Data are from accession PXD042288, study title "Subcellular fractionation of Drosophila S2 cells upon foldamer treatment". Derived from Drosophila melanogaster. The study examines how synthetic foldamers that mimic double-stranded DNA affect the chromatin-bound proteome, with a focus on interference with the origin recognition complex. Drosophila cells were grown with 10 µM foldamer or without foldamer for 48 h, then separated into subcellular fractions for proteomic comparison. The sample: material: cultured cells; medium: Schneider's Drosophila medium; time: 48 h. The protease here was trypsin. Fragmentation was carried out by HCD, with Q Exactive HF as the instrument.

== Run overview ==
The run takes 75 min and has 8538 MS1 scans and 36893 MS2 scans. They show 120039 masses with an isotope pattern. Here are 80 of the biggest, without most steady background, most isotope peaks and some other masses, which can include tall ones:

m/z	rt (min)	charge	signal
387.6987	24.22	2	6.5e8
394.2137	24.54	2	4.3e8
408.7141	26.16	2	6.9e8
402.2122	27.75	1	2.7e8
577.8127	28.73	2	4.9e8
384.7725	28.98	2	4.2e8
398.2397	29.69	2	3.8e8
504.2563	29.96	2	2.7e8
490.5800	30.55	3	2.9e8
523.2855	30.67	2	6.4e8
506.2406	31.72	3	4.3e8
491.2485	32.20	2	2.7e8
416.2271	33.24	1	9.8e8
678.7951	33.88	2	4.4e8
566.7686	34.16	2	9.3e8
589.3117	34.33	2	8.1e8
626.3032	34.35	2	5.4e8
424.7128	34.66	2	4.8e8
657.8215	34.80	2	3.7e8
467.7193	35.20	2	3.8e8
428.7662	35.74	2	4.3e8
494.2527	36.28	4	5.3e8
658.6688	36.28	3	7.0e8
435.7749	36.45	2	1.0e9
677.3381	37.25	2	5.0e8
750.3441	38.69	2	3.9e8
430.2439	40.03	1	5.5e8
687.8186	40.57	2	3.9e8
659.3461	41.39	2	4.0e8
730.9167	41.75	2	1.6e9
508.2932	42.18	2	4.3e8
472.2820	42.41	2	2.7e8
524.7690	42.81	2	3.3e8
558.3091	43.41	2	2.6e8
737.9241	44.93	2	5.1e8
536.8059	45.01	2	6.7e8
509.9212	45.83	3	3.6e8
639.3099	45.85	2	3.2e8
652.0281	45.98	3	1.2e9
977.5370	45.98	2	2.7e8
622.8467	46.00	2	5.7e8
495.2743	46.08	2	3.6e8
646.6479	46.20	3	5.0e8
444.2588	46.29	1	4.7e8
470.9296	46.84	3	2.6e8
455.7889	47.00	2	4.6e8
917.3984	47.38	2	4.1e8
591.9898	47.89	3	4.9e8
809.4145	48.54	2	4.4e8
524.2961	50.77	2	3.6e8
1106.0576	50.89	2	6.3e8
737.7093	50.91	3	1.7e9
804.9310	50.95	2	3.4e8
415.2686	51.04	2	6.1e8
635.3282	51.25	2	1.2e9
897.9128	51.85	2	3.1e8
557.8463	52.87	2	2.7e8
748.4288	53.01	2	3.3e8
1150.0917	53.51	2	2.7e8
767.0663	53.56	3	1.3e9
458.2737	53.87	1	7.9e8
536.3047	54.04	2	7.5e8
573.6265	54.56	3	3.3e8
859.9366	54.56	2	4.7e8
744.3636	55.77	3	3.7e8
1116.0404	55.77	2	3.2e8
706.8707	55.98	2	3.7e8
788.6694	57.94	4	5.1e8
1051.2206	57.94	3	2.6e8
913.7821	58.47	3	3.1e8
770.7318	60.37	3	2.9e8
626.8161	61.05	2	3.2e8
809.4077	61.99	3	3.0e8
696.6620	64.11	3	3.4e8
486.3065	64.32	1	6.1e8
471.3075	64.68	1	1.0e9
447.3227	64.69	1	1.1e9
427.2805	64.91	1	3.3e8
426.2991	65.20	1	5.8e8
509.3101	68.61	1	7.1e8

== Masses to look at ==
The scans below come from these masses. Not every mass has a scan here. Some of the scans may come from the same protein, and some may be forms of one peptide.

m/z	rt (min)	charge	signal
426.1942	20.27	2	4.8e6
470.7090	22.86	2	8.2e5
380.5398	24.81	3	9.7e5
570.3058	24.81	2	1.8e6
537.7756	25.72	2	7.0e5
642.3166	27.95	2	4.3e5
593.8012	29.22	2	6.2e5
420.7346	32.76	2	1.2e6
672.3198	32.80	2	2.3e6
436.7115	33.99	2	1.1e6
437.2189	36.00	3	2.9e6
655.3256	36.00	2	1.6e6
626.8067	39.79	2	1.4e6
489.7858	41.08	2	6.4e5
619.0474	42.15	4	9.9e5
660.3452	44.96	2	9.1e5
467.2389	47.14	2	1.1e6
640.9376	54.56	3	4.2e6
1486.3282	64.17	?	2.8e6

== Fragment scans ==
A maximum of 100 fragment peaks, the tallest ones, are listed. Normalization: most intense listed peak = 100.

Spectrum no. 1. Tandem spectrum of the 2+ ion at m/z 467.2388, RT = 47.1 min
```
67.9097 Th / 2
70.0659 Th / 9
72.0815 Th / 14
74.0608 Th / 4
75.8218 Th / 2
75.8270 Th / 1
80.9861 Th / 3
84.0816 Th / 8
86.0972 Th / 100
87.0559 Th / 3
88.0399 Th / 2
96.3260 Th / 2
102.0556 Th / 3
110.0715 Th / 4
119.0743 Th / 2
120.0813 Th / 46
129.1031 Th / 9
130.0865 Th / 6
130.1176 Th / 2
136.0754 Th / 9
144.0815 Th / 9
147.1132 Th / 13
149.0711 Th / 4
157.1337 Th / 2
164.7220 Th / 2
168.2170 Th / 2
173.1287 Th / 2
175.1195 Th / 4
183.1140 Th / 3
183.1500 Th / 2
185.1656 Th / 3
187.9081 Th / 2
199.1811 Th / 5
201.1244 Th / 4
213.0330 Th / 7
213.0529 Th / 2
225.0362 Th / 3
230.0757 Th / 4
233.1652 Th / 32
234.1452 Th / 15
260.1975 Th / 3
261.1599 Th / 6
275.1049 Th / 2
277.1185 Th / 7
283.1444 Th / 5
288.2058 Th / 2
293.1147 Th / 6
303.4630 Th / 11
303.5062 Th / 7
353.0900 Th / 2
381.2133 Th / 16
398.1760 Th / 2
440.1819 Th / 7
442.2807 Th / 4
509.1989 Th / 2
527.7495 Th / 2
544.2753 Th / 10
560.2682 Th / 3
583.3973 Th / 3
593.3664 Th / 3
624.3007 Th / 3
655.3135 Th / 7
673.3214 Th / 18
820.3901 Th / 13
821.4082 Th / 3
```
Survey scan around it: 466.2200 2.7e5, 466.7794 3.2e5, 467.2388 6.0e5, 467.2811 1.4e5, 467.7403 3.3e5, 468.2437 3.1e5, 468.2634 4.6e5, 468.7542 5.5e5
Marked peaks:
147.1132	y1
234.1452	y2
381.2133	y3
544.2753	y4
673.3214	y5
820.3901	y6
261.1599	b2
129.1031	y1-18
130.0865	y1-17
655.3135	y5-18
233.1652	a2
275.1049	internal-EY-18
277.1185	internal-FE
293.1147	internal-EY
440.1819	internal-FEY
84.0816	immonium K-17
86.0972	immonium L/I
102.0556	immonium E
120.0813	immonium F
136.0754	immonium Y
What it could be:
#1 LFEYFSK | 99%
Protein: RH02355p (CG31037, Q6NNE1)

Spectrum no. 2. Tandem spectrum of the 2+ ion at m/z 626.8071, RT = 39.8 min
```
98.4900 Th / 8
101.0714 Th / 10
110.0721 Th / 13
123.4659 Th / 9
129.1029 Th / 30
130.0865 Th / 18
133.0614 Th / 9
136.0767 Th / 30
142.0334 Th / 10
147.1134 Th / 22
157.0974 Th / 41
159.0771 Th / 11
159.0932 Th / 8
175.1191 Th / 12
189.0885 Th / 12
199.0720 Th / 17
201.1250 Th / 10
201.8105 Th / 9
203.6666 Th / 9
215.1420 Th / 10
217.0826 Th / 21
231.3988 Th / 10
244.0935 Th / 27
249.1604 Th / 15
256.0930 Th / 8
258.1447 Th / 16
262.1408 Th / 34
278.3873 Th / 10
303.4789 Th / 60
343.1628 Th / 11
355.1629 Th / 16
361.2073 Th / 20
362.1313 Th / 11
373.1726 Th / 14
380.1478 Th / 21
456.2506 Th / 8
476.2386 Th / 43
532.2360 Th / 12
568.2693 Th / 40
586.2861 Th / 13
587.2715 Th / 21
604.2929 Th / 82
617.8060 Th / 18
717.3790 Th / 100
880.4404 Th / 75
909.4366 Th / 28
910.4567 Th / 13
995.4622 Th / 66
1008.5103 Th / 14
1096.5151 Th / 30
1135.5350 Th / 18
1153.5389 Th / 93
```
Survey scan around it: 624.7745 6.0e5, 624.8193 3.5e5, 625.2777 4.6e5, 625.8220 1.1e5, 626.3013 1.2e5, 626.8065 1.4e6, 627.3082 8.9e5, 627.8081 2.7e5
Marked peaks:
147.1134	y1
262.1408	y2
361.2073	y3
476.2386	y4
604.2929	y5
717.3790	y6
880.4404	y7
995.4622	y8
1096.5151	y9
1153.5389	y10
157.0974	b2
258.1447	b3
373.1726	b4
130.0865	y1-17
586.2861	y5-18
587.2715	y5-17
1135.5350	y10-18
568.2693	y10-18^2
355.1629	b4-18
129.1029	a2
617.8060	prec-18^2
159.0771	internal-GT
189.0885	internal-TD-28
199.0720	internal-TD-18
217.0826	internal-TD
244.0935	internal-QD
343.1628	internal-QDV
380.1478	internal-TDY
101.0714	immonium Q
136.0767	immonium Y
What it could be:
#1 VGTDYIQDVDK | 99%
Protein: GEO09659p1 (Dmel\CG13220, Q6NP72)

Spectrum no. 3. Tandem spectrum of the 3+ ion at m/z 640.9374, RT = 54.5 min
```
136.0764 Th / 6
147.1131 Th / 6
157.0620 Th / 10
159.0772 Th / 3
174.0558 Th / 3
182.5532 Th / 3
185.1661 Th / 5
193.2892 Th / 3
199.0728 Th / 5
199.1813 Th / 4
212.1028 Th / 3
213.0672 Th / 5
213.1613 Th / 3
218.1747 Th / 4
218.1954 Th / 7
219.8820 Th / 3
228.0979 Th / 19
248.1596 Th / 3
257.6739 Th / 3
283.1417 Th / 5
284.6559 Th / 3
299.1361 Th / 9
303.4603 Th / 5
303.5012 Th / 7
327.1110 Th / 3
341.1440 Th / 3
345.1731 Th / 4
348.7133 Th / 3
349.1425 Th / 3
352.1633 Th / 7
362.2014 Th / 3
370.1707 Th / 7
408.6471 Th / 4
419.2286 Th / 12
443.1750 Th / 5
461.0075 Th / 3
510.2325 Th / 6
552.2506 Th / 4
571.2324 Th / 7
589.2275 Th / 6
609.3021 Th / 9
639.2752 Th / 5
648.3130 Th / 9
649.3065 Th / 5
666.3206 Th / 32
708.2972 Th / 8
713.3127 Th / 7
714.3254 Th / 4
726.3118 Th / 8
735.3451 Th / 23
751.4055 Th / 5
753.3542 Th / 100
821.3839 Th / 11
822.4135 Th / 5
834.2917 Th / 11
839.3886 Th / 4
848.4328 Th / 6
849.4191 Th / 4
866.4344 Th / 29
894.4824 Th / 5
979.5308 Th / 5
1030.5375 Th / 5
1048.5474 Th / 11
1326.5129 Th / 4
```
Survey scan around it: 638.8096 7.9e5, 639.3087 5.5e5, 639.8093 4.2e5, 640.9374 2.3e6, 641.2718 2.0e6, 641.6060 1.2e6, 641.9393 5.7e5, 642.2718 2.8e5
Marked peaks: none made
What it could be: none found

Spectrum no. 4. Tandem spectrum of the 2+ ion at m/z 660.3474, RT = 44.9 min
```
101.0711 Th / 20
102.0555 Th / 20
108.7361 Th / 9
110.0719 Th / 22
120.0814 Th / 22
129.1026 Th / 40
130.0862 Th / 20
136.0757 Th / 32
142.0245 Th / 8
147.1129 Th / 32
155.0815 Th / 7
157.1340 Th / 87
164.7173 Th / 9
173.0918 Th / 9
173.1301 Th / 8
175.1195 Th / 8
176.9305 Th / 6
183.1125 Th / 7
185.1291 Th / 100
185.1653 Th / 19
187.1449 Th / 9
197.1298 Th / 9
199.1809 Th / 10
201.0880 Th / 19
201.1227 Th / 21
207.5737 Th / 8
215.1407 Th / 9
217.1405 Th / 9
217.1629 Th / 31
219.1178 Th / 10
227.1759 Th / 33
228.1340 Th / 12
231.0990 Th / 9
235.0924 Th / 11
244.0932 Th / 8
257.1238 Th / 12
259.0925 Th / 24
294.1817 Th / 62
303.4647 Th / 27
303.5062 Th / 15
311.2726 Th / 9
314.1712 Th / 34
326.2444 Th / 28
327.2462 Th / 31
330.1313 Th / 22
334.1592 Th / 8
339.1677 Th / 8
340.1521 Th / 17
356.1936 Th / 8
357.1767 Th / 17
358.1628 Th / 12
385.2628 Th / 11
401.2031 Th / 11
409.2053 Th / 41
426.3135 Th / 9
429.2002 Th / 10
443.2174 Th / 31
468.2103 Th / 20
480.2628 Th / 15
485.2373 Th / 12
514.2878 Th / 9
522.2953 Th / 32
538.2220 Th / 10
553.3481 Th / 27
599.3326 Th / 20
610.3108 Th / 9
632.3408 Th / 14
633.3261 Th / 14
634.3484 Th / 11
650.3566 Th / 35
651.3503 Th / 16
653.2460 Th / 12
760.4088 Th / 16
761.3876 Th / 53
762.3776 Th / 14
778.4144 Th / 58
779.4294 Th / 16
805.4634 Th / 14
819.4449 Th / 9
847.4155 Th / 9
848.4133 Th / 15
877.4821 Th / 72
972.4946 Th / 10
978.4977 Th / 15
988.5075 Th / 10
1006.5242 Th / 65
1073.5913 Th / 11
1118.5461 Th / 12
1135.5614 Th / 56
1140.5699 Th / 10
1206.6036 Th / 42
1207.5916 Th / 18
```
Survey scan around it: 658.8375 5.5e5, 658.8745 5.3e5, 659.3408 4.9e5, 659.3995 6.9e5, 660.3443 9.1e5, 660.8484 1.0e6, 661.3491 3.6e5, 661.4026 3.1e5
Marked peaks:
147.1129	y1
294.1817	y2
409.2053	y3
522.2953	y4
650.3566	y5
778.4144	y6
877.4821	y7
1006.5242	y8
1135.5614	y9
1206.6036	y10
185.1291	b2
314.1712	b3
443.2174	b4
129.1026	y1-18
130.0862	y1-17
632.3408	y5-18
633.3261	y5-17
760.4088	y6-18
761.3876	y6-17
988.5075	y8-18
1118.5461	y9-17
157.1340	a2
651.3503	prec-18^2
173.0918	internal-AE-28
201.0880	internal-AE
228.1340	internal-VQ
231.0990	internal-EE-28
257.1238	internal-QQ
259.0925	internal-EE
330.1313	internal-AEE
339.1677	internal-EVQ-18
340.1521	internal-EEV-18
356.1936	internal-VQQ
357.1767	internal-EVQ
358.1628	internal-EEV
429.2002	internal-AEEV
485.2373	internal-EVQQ
101.0711	immonium Q
102.0555	immonium E
120.0814	immonium F
What it could be:
#1 LAEEVQQIDFK | 99%
Protein: Serine protease inhibitor 88Ea (Spn88Ea, Q9VFC2)

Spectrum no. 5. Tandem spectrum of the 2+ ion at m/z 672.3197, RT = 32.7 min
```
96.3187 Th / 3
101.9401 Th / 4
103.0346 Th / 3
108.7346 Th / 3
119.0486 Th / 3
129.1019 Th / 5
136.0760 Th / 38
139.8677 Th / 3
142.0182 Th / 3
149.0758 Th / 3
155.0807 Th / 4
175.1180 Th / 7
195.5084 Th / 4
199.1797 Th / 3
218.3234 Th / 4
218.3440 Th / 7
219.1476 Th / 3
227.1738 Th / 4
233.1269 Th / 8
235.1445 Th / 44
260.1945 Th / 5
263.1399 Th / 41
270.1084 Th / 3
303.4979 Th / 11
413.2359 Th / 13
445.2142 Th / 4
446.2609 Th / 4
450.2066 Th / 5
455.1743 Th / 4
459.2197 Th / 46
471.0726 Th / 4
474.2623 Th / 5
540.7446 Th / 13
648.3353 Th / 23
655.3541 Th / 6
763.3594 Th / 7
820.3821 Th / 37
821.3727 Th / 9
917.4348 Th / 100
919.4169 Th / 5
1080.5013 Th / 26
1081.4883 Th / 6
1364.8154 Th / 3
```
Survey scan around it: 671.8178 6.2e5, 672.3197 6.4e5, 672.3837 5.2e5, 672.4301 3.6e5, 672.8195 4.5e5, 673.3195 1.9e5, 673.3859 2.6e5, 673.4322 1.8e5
Marked peaks:
175.1180	y1
474.2623	y4
648.3353	y6
763.3594	y7
820.3821	y8
917.4348	y9
459.2197	y9^2
1080.5013	y10
540.7446	y10^2
263.1399	b2
450.2066	y9-18^2
235.1445	a2
155.0807	internal-PG
270.1084	internal-PGD
136.0760	immonium Y
What it could be:
#1 YVYPGDSSPTTR selected as M+1 | 99%
Protein: RH02355p (CG31037, Q6NNE1)

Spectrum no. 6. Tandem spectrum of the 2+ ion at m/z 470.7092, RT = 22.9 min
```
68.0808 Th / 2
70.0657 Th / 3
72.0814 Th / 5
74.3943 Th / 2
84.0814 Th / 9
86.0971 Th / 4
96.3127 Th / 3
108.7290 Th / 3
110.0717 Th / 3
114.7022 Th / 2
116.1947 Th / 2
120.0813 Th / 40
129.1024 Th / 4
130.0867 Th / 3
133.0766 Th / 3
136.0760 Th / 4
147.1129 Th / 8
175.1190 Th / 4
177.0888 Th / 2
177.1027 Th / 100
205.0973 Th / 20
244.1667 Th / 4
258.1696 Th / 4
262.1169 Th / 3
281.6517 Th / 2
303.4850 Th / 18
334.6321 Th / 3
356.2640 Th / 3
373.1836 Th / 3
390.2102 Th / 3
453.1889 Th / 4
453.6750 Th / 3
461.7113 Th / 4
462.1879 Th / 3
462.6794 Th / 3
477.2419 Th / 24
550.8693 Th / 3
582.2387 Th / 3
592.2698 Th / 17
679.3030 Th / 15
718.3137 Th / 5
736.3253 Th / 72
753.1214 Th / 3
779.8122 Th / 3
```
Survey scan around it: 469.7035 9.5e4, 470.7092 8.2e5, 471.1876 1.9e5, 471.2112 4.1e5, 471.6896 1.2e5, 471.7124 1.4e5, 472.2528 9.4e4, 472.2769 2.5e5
Marked peaks:
175.1190	y1
390.2102	y3
477.2419	y4
592.2698	y5
679.3030	y6
736.3253	y7
205.0973	b2
262.1169	b3
373.1836	y3-17
718.3137	y7-18
177.1027	a2
120.0813	immonium F
What it could be:
#1 GFGSDSNTR | 99%
Protein: RNA-binding protein 8A (tsu, Q9V535)

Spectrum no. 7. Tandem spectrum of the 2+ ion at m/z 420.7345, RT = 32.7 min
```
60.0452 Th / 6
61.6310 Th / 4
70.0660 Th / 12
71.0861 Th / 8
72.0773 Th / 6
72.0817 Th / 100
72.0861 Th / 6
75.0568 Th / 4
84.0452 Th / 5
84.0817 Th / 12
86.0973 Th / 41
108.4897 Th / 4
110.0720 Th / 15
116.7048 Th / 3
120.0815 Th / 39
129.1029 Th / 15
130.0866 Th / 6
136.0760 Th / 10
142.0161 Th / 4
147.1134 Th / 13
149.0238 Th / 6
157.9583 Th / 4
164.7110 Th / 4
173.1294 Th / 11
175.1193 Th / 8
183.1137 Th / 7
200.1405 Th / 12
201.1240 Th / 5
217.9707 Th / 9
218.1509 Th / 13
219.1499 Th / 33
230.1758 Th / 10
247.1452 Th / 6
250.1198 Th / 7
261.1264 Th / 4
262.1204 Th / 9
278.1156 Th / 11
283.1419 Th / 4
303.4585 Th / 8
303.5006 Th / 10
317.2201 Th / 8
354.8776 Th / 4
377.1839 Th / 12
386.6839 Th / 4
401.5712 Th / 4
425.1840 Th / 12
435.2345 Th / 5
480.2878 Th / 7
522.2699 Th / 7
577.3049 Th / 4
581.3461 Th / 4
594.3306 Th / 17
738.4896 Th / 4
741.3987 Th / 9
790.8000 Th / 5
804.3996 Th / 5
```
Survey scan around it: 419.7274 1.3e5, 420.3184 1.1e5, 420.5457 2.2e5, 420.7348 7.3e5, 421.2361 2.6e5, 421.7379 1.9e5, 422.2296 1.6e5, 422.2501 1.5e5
Marked peaks:
147.1134	y1
218.1509	y2
317.2201	y3
480.2878	y4
594.3306	y5
741.3987	y6
247.1452	b2
129.1029	y1-18
130.0866	y1-17
200.1405	y2-18
201.1240	y2-17
577.3049	y5-17
219.1499	a2
250.1198	internal-NY-28
262.1204	internal-FN
278.1156	internal-NY
377.1839	internal-NYV
425.1840	internal-FNY
72.0817	immonium V
84.0817	immonium K-17
120.0815	immonium F
136.0760	immonium Y
What it could be:
#1 VFNYVAK | 99%
Protein: long-chain-fatty-acid--CoA ligase (Acsl, A0A0B4KFE4)

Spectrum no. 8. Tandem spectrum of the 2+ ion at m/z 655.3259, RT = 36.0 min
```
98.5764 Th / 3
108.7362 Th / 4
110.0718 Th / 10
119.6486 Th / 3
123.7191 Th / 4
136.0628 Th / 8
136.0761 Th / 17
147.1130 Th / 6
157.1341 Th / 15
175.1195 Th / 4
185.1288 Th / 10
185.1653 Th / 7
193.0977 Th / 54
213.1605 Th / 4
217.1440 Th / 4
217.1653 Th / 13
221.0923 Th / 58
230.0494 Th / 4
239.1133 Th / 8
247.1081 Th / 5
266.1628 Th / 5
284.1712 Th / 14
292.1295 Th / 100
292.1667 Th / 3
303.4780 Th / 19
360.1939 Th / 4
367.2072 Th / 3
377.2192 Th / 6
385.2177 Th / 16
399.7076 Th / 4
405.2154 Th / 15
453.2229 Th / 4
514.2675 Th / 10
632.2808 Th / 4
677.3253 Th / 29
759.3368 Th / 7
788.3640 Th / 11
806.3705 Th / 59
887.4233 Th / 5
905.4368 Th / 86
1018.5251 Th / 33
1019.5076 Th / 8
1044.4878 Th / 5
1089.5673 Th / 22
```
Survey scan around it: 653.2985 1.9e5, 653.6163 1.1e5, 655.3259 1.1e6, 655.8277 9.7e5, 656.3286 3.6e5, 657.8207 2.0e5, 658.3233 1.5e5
Marked peaks:
147.1130	y1
284.1712	y2
385.2177	y3
514.2675	y4
677.3253	y5
806.3705	y6
905.4368	y7
453.2229	y7^2
1018.5251	y8
1089.5673	y9
221.0923	b2
292.1295	b3
405.2154	b4
266.1628	y2-18
367.2072	y3-18
788.3640	y6-18
887.4233	y7-18
193.0977	a2
377.2192	a4
157.1341	internal-AL-28
185.1288	internal-AL
185.1653	internal-LV-28
213.1605	internal-LV
239.1133	internal-TH
110.0718	immonium H
136.0761	immonium Y
What it could be:
#1 GYALVEYETHK | 99%
Protein: RNA-binding protein 8A (tsu, Q9V535)

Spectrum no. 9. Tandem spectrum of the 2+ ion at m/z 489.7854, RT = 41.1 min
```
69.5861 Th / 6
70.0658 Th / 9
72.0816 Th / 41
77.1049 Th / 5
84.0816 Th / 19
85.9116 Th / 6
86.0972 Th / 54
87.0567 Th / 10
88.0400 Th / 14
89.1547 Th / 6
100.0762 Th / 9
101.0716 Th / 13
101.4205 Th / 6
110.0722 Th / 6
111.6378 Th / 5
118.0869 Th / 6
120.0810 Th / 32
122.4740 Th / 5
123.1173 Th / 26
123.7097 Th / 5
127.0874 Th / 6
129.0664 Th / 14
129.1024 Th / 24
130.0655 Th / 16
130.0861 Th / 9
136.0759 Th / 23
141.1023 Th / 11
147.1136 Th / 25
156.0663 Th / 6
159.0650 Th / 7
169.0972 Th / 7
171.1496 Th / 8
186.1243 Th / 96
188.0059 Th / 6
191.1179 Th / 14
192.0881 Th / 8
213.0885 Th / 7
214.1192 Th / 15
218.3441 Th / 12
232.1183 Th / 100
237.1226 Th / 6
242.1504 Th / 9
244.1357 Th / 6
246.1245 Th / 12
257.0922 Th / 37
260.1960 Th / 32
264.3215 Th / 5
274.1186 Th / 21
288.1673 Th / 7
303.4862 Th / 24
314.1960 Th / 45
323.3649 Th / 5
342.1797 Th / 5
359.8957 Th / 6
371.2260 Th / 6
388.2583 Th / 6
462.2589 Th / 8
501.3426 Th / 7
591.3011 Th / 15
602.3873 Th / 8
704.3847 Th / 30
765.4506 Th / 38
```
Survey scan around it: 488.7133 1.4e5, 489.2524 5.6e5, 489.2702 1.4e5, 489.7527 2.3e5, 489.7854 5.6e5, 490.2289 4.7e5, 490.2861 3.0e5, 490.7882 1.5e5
Marked peaks:
147.1136	y1
260.1960	y2
388.2583	y3
501.3426	y4
602.3873	y5
765.4506	y6
214.1192	b2
129.1024	y1-18
130.0861	y1-17
371.2260	y3-17
87.0567	a1
186.1243	a2
72.0816	immonium V
84.0816	immonium K-17
86.0972	immonium L/I
101.0716	immonium Q
136.0759	immonium Y
What it could be:
#1 NVYTIQLK | 99%
Protein: RH02355p (CG31037, Q6NNE1)

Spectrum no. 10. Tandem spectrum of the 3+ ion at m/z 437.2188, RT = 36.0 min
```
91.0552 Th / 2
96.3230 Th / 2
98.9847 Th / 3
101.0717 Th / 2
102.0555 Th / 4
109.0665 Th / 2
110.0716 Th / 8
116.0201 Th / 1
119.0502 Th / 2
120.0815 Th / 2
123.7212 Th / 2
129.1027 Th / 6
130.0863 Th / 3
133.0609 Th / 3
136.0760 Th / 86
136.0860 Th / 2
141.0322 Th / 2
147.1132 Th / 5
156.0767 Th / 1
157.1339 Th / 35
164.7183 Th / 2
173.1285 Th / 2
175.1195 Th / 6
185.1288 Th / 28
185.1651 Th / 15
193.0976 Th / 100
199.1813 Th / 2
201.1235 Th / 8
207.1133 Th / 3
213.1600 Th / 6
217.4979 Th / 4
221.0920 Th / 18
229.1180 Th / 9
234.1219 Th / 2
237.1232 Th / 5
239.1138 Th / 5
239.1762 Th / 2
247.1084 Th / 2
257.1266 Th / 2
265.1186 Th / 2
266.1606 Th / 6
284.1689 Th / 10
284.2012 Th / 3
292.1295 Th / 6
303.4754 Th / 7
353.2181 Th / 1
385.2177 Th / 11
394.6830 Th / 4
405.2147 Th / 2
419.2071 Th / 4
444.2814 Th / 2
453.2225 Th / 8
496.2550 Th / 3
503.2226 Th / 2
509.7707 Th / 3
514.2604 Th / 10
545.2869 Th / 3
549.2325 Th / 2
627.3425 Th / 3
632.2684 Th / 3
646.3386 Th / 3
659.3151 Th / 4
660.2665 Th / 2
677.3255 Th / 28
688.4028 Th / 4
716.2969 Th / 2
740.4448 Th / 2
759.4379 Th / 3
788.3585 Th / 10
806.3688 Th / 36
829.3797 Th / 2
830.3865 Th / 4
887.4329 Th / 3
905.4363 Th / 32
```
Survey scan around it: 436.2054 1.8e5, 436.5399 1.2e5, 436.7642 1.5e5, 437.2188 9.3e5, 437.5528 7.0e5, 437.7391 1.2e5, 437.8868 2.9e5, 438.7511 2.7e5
Same neutral mass as scan 8, in a different charge state and at about the same time. The peaks in common include that scan's y1, y2, y3, y4, y5, y6, y7 and y7^2.
Marked peaks:
147.1132	y1
284.1689	y2
385.2177	y3
514.2604	y4
677.3255	y5
806.3688	y6
905.4363	y7
453.2225	y7^2
509.7707	y8^2
545.2869	y9^2
221.0920	b2
292.1295	b3
405.2147	b4
129.1027	y1-18
130.0863	y1-17
266.1606	y2-18
496.2550	y4-18
659.3151	y5-18
788.3585	y6-18
394.6830	y6-18^2
887.4329	y7-18
193.0976	a2
157.1339	internal-AL-28
185.1288	internal-AL
185.1651	internal-LV-28
201.1235	internal-VE-28
213.1600	internal-LV
229.1180	internal-VE
239.1138	internal-TH
102.0555	immonium E
110.0716	immonium H
136.0760	immonium Y
What it could be:
#1 GYALVEYETHK | 99%
Protein: RNA-binding protein 8A (tsu, Q9V535)

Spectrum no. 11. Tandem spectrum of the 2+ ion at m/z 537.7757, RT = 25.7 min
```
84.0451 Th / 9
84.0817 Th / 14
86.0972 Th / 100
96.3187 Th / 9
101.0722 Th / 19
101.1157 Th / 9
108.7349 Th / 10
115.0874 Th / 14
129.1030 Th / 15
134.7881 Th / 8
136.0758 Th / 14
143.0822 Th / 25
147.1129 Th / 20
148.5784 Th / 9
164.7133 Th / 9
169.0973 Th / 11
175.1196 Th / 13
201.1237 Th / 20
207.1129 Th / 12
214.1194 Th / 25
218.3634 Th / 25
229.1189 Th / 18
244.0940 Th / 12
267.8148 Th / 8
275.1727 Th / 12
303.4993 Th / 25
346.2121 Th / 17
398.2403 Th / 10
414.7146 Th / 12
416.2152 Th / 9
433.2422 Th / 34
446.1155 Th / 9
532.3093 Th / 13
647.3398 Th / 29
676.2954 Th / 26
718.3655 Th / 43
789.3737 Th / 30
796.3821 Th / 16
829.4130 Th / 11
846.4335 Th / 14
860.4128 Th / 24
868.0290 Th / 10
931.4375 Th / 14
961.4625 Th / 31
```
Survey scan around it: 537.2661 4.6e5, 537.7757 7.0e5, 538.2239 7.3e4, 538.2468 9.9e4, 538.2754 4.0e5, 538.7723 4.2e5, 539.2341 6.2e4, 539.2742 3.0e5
Marked peaks:
147.1129	y1
275.1727	y2
346.2121	y3
433.2422	y4
532.3093	y5
647.3398	y6
718.3655	y7
846.4335	y8
961.4625	y9
229.1189	b2
129.1030	y1-18
416.2152	y4-17
829.4130	y8-17
414.7146	y8-18^2
201.1237	a2
244.0940	internal-DQ
84.0451	immonium Q-17
84.0817	immonium K-17
86.0972	immonium L/I
101.0722	immonium Q
What it could be:
#1 IDQADVSAQK | 99%
Protein: a variant or close relative of RH02355p (CG31037, Q6NNE1)
Probable second peptide in the scan: AAAALEENER, charge 2, m/z 537.27; its peaks: b2 143.0822, y1 175.1196, b3 214.1194, b5 398.2403, y5 676.2954, y6 789.3737, y7 860.4128

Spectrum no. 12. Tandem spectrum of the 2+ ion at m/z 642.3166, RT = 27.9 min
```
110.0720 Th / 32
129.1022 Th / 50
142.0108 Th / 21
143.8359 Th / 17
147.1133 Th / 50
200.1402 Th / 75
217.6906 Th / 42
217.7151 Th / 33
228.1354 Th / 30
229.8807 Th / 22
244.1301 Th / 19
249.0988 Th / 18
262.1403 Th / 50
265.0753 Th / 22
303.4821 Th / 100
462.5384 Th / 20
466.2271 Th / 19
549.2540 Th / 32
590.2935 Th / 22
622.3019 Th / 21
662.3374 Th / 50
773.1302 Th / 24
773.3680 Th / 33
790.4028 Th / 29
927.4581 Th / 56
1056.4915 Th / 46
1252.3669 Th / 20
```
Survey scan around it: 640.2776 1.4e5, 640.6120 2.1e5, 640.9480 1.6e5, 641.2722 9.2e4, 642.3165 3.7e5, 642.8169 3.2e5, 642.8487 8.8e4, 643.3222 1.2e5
Marked peaks:
147.1133	y1
262.1403	y2
549.2540	y5
662.3374	y6
790.4028	y7
927.4581	y8
1056.4915	y9
228.1354	b2
622.3019	b5
129.1022	y1-18
244.1301	y2-18
773.3680	y7-17
200.1402	a2
110.0720	immonium H
What it could be:
#1 NLEHQLGTEDK | 99%
Protein: RH02355p (CG31037, Q6NNE1)

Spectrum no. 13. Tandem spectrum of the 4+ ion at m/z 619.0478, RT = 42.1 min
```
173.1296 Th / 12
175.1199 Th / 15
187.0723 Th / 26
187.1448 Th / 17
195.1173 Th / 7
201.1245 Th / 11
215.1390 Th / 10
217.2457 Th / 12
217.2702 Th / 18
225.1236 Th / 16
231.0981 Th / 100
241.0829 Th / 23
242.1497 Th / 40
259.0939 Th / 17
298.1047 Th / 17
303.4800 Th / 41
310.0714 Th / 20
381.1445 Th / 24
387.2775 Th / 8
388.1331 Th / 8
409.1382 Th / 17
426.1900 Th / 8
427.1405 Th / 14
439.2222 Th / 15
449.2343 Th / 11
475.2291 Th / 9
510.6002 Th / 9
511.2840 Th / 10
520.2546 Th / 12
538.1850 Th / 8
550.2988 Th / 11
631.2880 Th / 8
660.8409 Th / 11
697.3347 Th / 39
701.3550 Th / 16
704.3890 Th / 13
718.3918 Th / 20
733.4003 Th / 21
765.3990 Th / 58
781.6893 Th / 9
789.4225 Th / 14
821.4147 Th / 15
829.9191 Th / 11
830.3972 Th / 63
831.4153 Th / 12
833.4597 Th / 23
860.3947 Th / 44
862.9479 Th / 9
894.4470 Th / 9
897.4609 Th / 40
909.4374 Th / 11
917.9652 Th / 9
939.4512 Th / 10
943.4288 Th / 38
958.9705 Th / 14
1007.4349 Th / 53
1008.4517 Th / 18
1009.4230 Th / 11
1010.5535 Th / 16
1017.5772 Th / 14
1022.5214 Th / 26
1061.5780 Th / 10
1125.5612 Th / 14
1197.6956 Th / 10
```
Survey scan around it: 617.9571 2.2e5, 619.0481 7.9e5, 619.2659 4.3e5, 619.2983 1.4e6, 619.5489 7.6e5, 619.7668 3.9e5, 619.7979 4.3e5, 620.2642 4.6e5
Marked peaks:
175.1199	y1
387.2775	y3
897.4609	y7
449.2343	y7^2
1010.5535	y8
1125.5612	y9
765.3990	y13^2
510.6002	y13^3
829.9191	y14^2
894.4470	y15^2
958.9705	y16^2
242.1497	b2
833.4597	y7-64
1061.5780	y9-64
733.4003	y13-64^2
821.4147	y14-17^2
225.1236	b2-17
388.1331	internal-EEE
520.2546	internal-PLGHD
What it could be:
#1 LQEGEEEEPLGHDLPEHM[+15.9949]LVR | 99%
Protein: RH02355p (CG31037, Q6NNE1)

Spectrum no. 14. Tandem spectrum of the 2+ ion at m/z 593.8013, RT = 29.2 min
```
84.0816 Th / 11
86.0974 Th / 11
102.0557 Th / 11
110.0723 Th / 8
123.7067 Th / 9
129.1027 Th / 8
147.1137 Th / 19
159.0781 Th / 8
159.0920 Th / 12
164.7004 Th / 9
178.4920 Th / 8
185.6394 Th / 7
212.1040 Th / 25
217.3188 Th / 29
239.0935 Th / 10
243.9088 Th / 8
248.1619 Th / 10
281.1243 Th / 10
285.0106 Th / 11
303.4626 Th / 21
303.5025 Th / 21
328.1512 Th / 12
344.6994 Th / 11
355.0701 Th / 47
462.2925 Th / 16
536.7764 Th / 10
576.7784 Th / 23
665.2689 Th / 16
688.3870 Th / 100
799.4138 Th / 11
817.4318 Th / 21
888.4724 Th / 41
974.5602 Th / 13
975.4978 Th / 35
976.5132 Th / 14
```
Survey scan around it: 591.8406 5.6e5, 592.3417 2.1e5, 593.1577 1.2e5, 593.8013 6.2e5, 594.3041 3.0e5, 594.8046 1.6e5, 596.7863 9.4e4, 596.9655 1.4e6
Marked peaks:
147.1137	y1
248.1619	y2
462.2925	y4
688.3870	y6
344.6994	y6^2
817.4318	y7
888.4724	y8
975.4978	y9
536.7764	y10^2
212.1040	b2
129.1027	y1-18
799.4138	y7-18
281.1243	b3-18
159.0781	internal-SA
328.1512	internal-PET
84.0816	immonium K-17
86.0974	immonium L/I
102.0557	immonium E
What it could be:
#1 NPSAEPETLTK | 99%
Protein: RH02355p (CG31037, Q6NNE1)

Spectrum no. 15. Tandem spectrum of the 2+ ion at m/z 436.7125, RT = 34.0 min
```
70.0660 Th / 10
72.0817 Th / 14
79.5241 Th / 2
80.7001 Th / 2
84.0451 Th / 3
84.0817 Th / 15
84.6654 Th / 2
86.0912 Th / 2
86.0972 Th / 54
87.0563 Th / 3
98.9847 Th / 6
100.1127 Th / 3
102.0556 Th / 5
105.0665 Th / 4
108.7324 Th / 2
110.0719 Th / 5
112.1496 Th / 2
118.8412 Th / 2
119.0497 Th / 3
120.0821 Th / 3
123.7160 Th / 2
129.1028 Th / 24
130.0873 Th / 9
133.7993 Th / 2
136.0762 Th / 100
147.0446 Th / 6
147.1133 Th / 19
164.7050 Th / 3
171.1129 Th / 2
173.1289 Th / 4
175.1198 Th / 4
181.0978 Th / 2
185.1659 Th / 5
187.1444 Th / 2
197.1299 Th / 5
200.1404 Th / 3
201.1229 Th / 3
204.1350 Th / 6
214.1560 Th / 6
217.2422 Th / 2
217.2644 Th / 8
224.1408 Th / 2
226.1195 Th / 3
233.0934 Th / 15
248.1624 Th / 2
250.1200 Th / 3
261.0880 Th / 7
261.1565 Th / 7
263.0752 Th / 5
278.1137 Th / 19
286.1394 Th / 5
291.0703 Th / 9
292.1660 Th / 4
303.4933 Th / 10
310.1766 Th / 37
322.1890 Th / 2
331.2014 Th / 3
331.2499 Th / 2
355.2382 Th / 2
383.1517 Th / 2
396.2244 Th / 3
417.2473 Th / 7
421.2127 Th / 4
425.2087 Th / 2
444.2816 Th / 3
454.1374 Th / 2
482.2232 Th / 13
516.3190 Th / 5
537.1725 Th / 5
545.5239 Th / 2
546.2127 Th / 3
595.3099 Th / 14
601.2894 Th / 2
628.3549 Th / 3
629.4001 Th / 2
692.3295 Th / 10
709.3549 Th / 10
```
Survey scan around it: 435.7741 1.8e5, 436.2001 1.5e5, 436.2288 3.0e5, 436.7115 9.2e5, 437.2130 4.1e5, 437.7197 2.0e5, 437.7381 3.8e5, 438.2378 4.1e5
Marked peaks:
147.1133	y1
310.1766	y2
425.2087	y3
482.2232	y4
595.3099	y5
709.3549	y6
278.1137	b2
129.1028	y1-18
130.0873	y1-17
292.1660	y2-18
692.3295	y6-17
261.0880	b2-17
250.1200	a2
171.1129	internal-LG
286.1394	internal-LGD
84.0817	immonium K-17
86.0972	immonium L/I
87.0563	immonium N
136.0762	immonium Y
What it could be:
#1 YNLGDYK | 99%
Protein: long-chain-fatty-acid--CoA ligase (Acsl, A0A0B4KFE4)

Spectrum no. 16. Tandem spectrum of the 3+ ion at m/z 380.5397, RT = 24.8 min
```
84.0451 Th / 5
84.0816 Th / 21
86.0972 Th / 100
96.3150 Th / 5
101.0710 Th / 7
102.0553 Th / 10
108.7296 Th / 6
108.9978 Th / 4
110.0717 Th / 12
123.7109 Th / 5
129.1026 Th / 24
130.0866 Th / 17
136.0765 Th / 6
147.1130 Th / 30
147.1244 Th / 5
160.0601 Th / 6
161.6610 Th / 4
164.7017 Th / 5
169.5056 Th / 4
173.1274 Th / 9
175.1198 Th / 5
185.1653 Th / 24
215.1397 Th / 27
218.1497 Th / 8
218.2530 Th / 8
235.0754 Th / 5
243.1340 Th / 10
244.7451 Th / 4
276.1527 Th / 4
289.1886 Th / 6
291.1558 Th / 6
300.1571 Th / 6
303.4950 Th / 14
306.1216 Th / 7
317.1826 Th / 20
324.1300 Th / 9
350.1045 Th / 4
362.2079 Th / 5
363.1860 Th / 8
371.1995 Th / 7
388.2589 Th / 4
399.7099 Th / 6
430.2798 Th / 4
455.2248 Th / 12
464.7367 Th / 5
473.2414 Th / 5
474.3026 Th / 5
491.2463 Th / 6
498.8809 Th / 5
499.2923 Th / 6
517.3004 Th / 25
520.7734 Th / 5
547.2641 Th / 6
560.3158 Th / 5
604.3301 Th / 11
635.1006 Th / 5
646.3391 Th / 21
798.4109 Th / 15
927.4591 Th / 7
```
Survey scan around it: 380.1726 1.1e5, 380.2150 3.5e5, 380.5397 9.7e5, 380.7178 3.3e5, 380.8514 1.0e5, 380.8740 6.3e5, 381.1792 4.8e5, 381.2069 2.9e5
Marked peaks:
147.1130	y1
276.1527	y2
363.1860	y3
491.2463	y4
604.3301	y5
371.1995	y6^2
798.4109	y7
399.7099	y7^2
927.4591	y8
520.7734	y9^2
129.1026	y1-18
130.0866	y1-17
473.2414	y4-18
455.2248	y8-18^2
185.1653	a2
300.1571	internal-IEG
306.1216	internal-EGH-18
324.1300	internal-EGH
84.0451	immonium E-18
84.0816	immonium K-17
86.0972	immonium L/I
101.0710	immonium Q
102.0553	immonium E
110.0717	immonium H
What it could be:
#1 VIEGHLQSEK | 99%
Protein: Peroxin-19 (CG5325-RA, H0RND5)
Probable second peptide in the scan: LEEVAAK, charge 2, m/z 380.22; its peaks: y2 218.1497, b2 243.1340, y3 289.1886, y4 388.2589, y5 517.3004, y6 646.3391

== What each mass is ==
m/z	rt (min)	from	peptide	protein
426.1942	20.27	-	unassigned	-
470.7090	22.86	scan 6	GFGSDSNTR	tsu
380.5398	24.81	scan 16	VIEGHLQSEK	Peroxin-19 (H0RND5)
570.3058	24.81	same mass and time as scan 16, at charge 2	VIEGHLQSEK	Peroxin-19 (H0RND5)
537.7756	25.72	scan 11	IDQADVSAQK	a variant or close relative of RH02355p (Q6NNE1)
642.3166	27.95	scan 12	NLEHQLGTEDK	RH02355p (Q6NNE1)
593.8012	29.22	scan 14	NPSAEPETLTK	RH02355p (Q6NNE1)
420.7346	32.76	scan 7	VFNYVAK	Acsl
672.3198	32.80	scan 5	YVYPGDSSPTTR selected as M+1	RH02355p (Q6NNE1)
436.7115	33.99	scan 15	YNLGDYK	Acsl
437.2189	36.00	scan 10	GYALVEYETHK	tsu
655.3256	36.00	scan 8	GYALVEYETHK	tsu
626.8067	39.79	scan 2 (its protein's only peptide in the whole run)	VGTDYIQDVDK	GEO09659p1 (Q6NP72) (rests on one peptide)
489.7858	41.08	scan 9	NVYTIQLK	RH02355p (Q6NNE1)
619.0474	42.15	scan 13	LQEGEEEEPLGHDLPEHM[+15.9949]LVR	RH02355p (Q6NNE1)
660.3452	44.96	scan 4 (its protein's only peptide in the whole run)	LAEEVQQIDFK	Spn88Ea (rests on one peptide)
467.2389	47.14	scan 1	LFEYFSK	RH02355p (Q6NNE1)
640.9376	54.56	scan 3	unassigned	-
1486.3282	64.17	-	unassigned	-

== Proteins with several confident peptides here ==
- Scans 1, 5, 9, 11, 12, 13 and 14: 7 peptides of RH02355p (CG31037, Q6NNE1) or of its close relatives.
- Scans 6, 8 and 10: 2 peptides of RNA-binding protein 8A (tsu, Q9V535). These scans cover residues 37-45 and 115-125 of its 165 residues.
- Scans 7 and 15: 2 peptides of long-chain-fatty-acid--CoA ligase (Acsl, A0A0B4KFE4). These scans cover residues 103-109 and 139-145 of its 728 residues.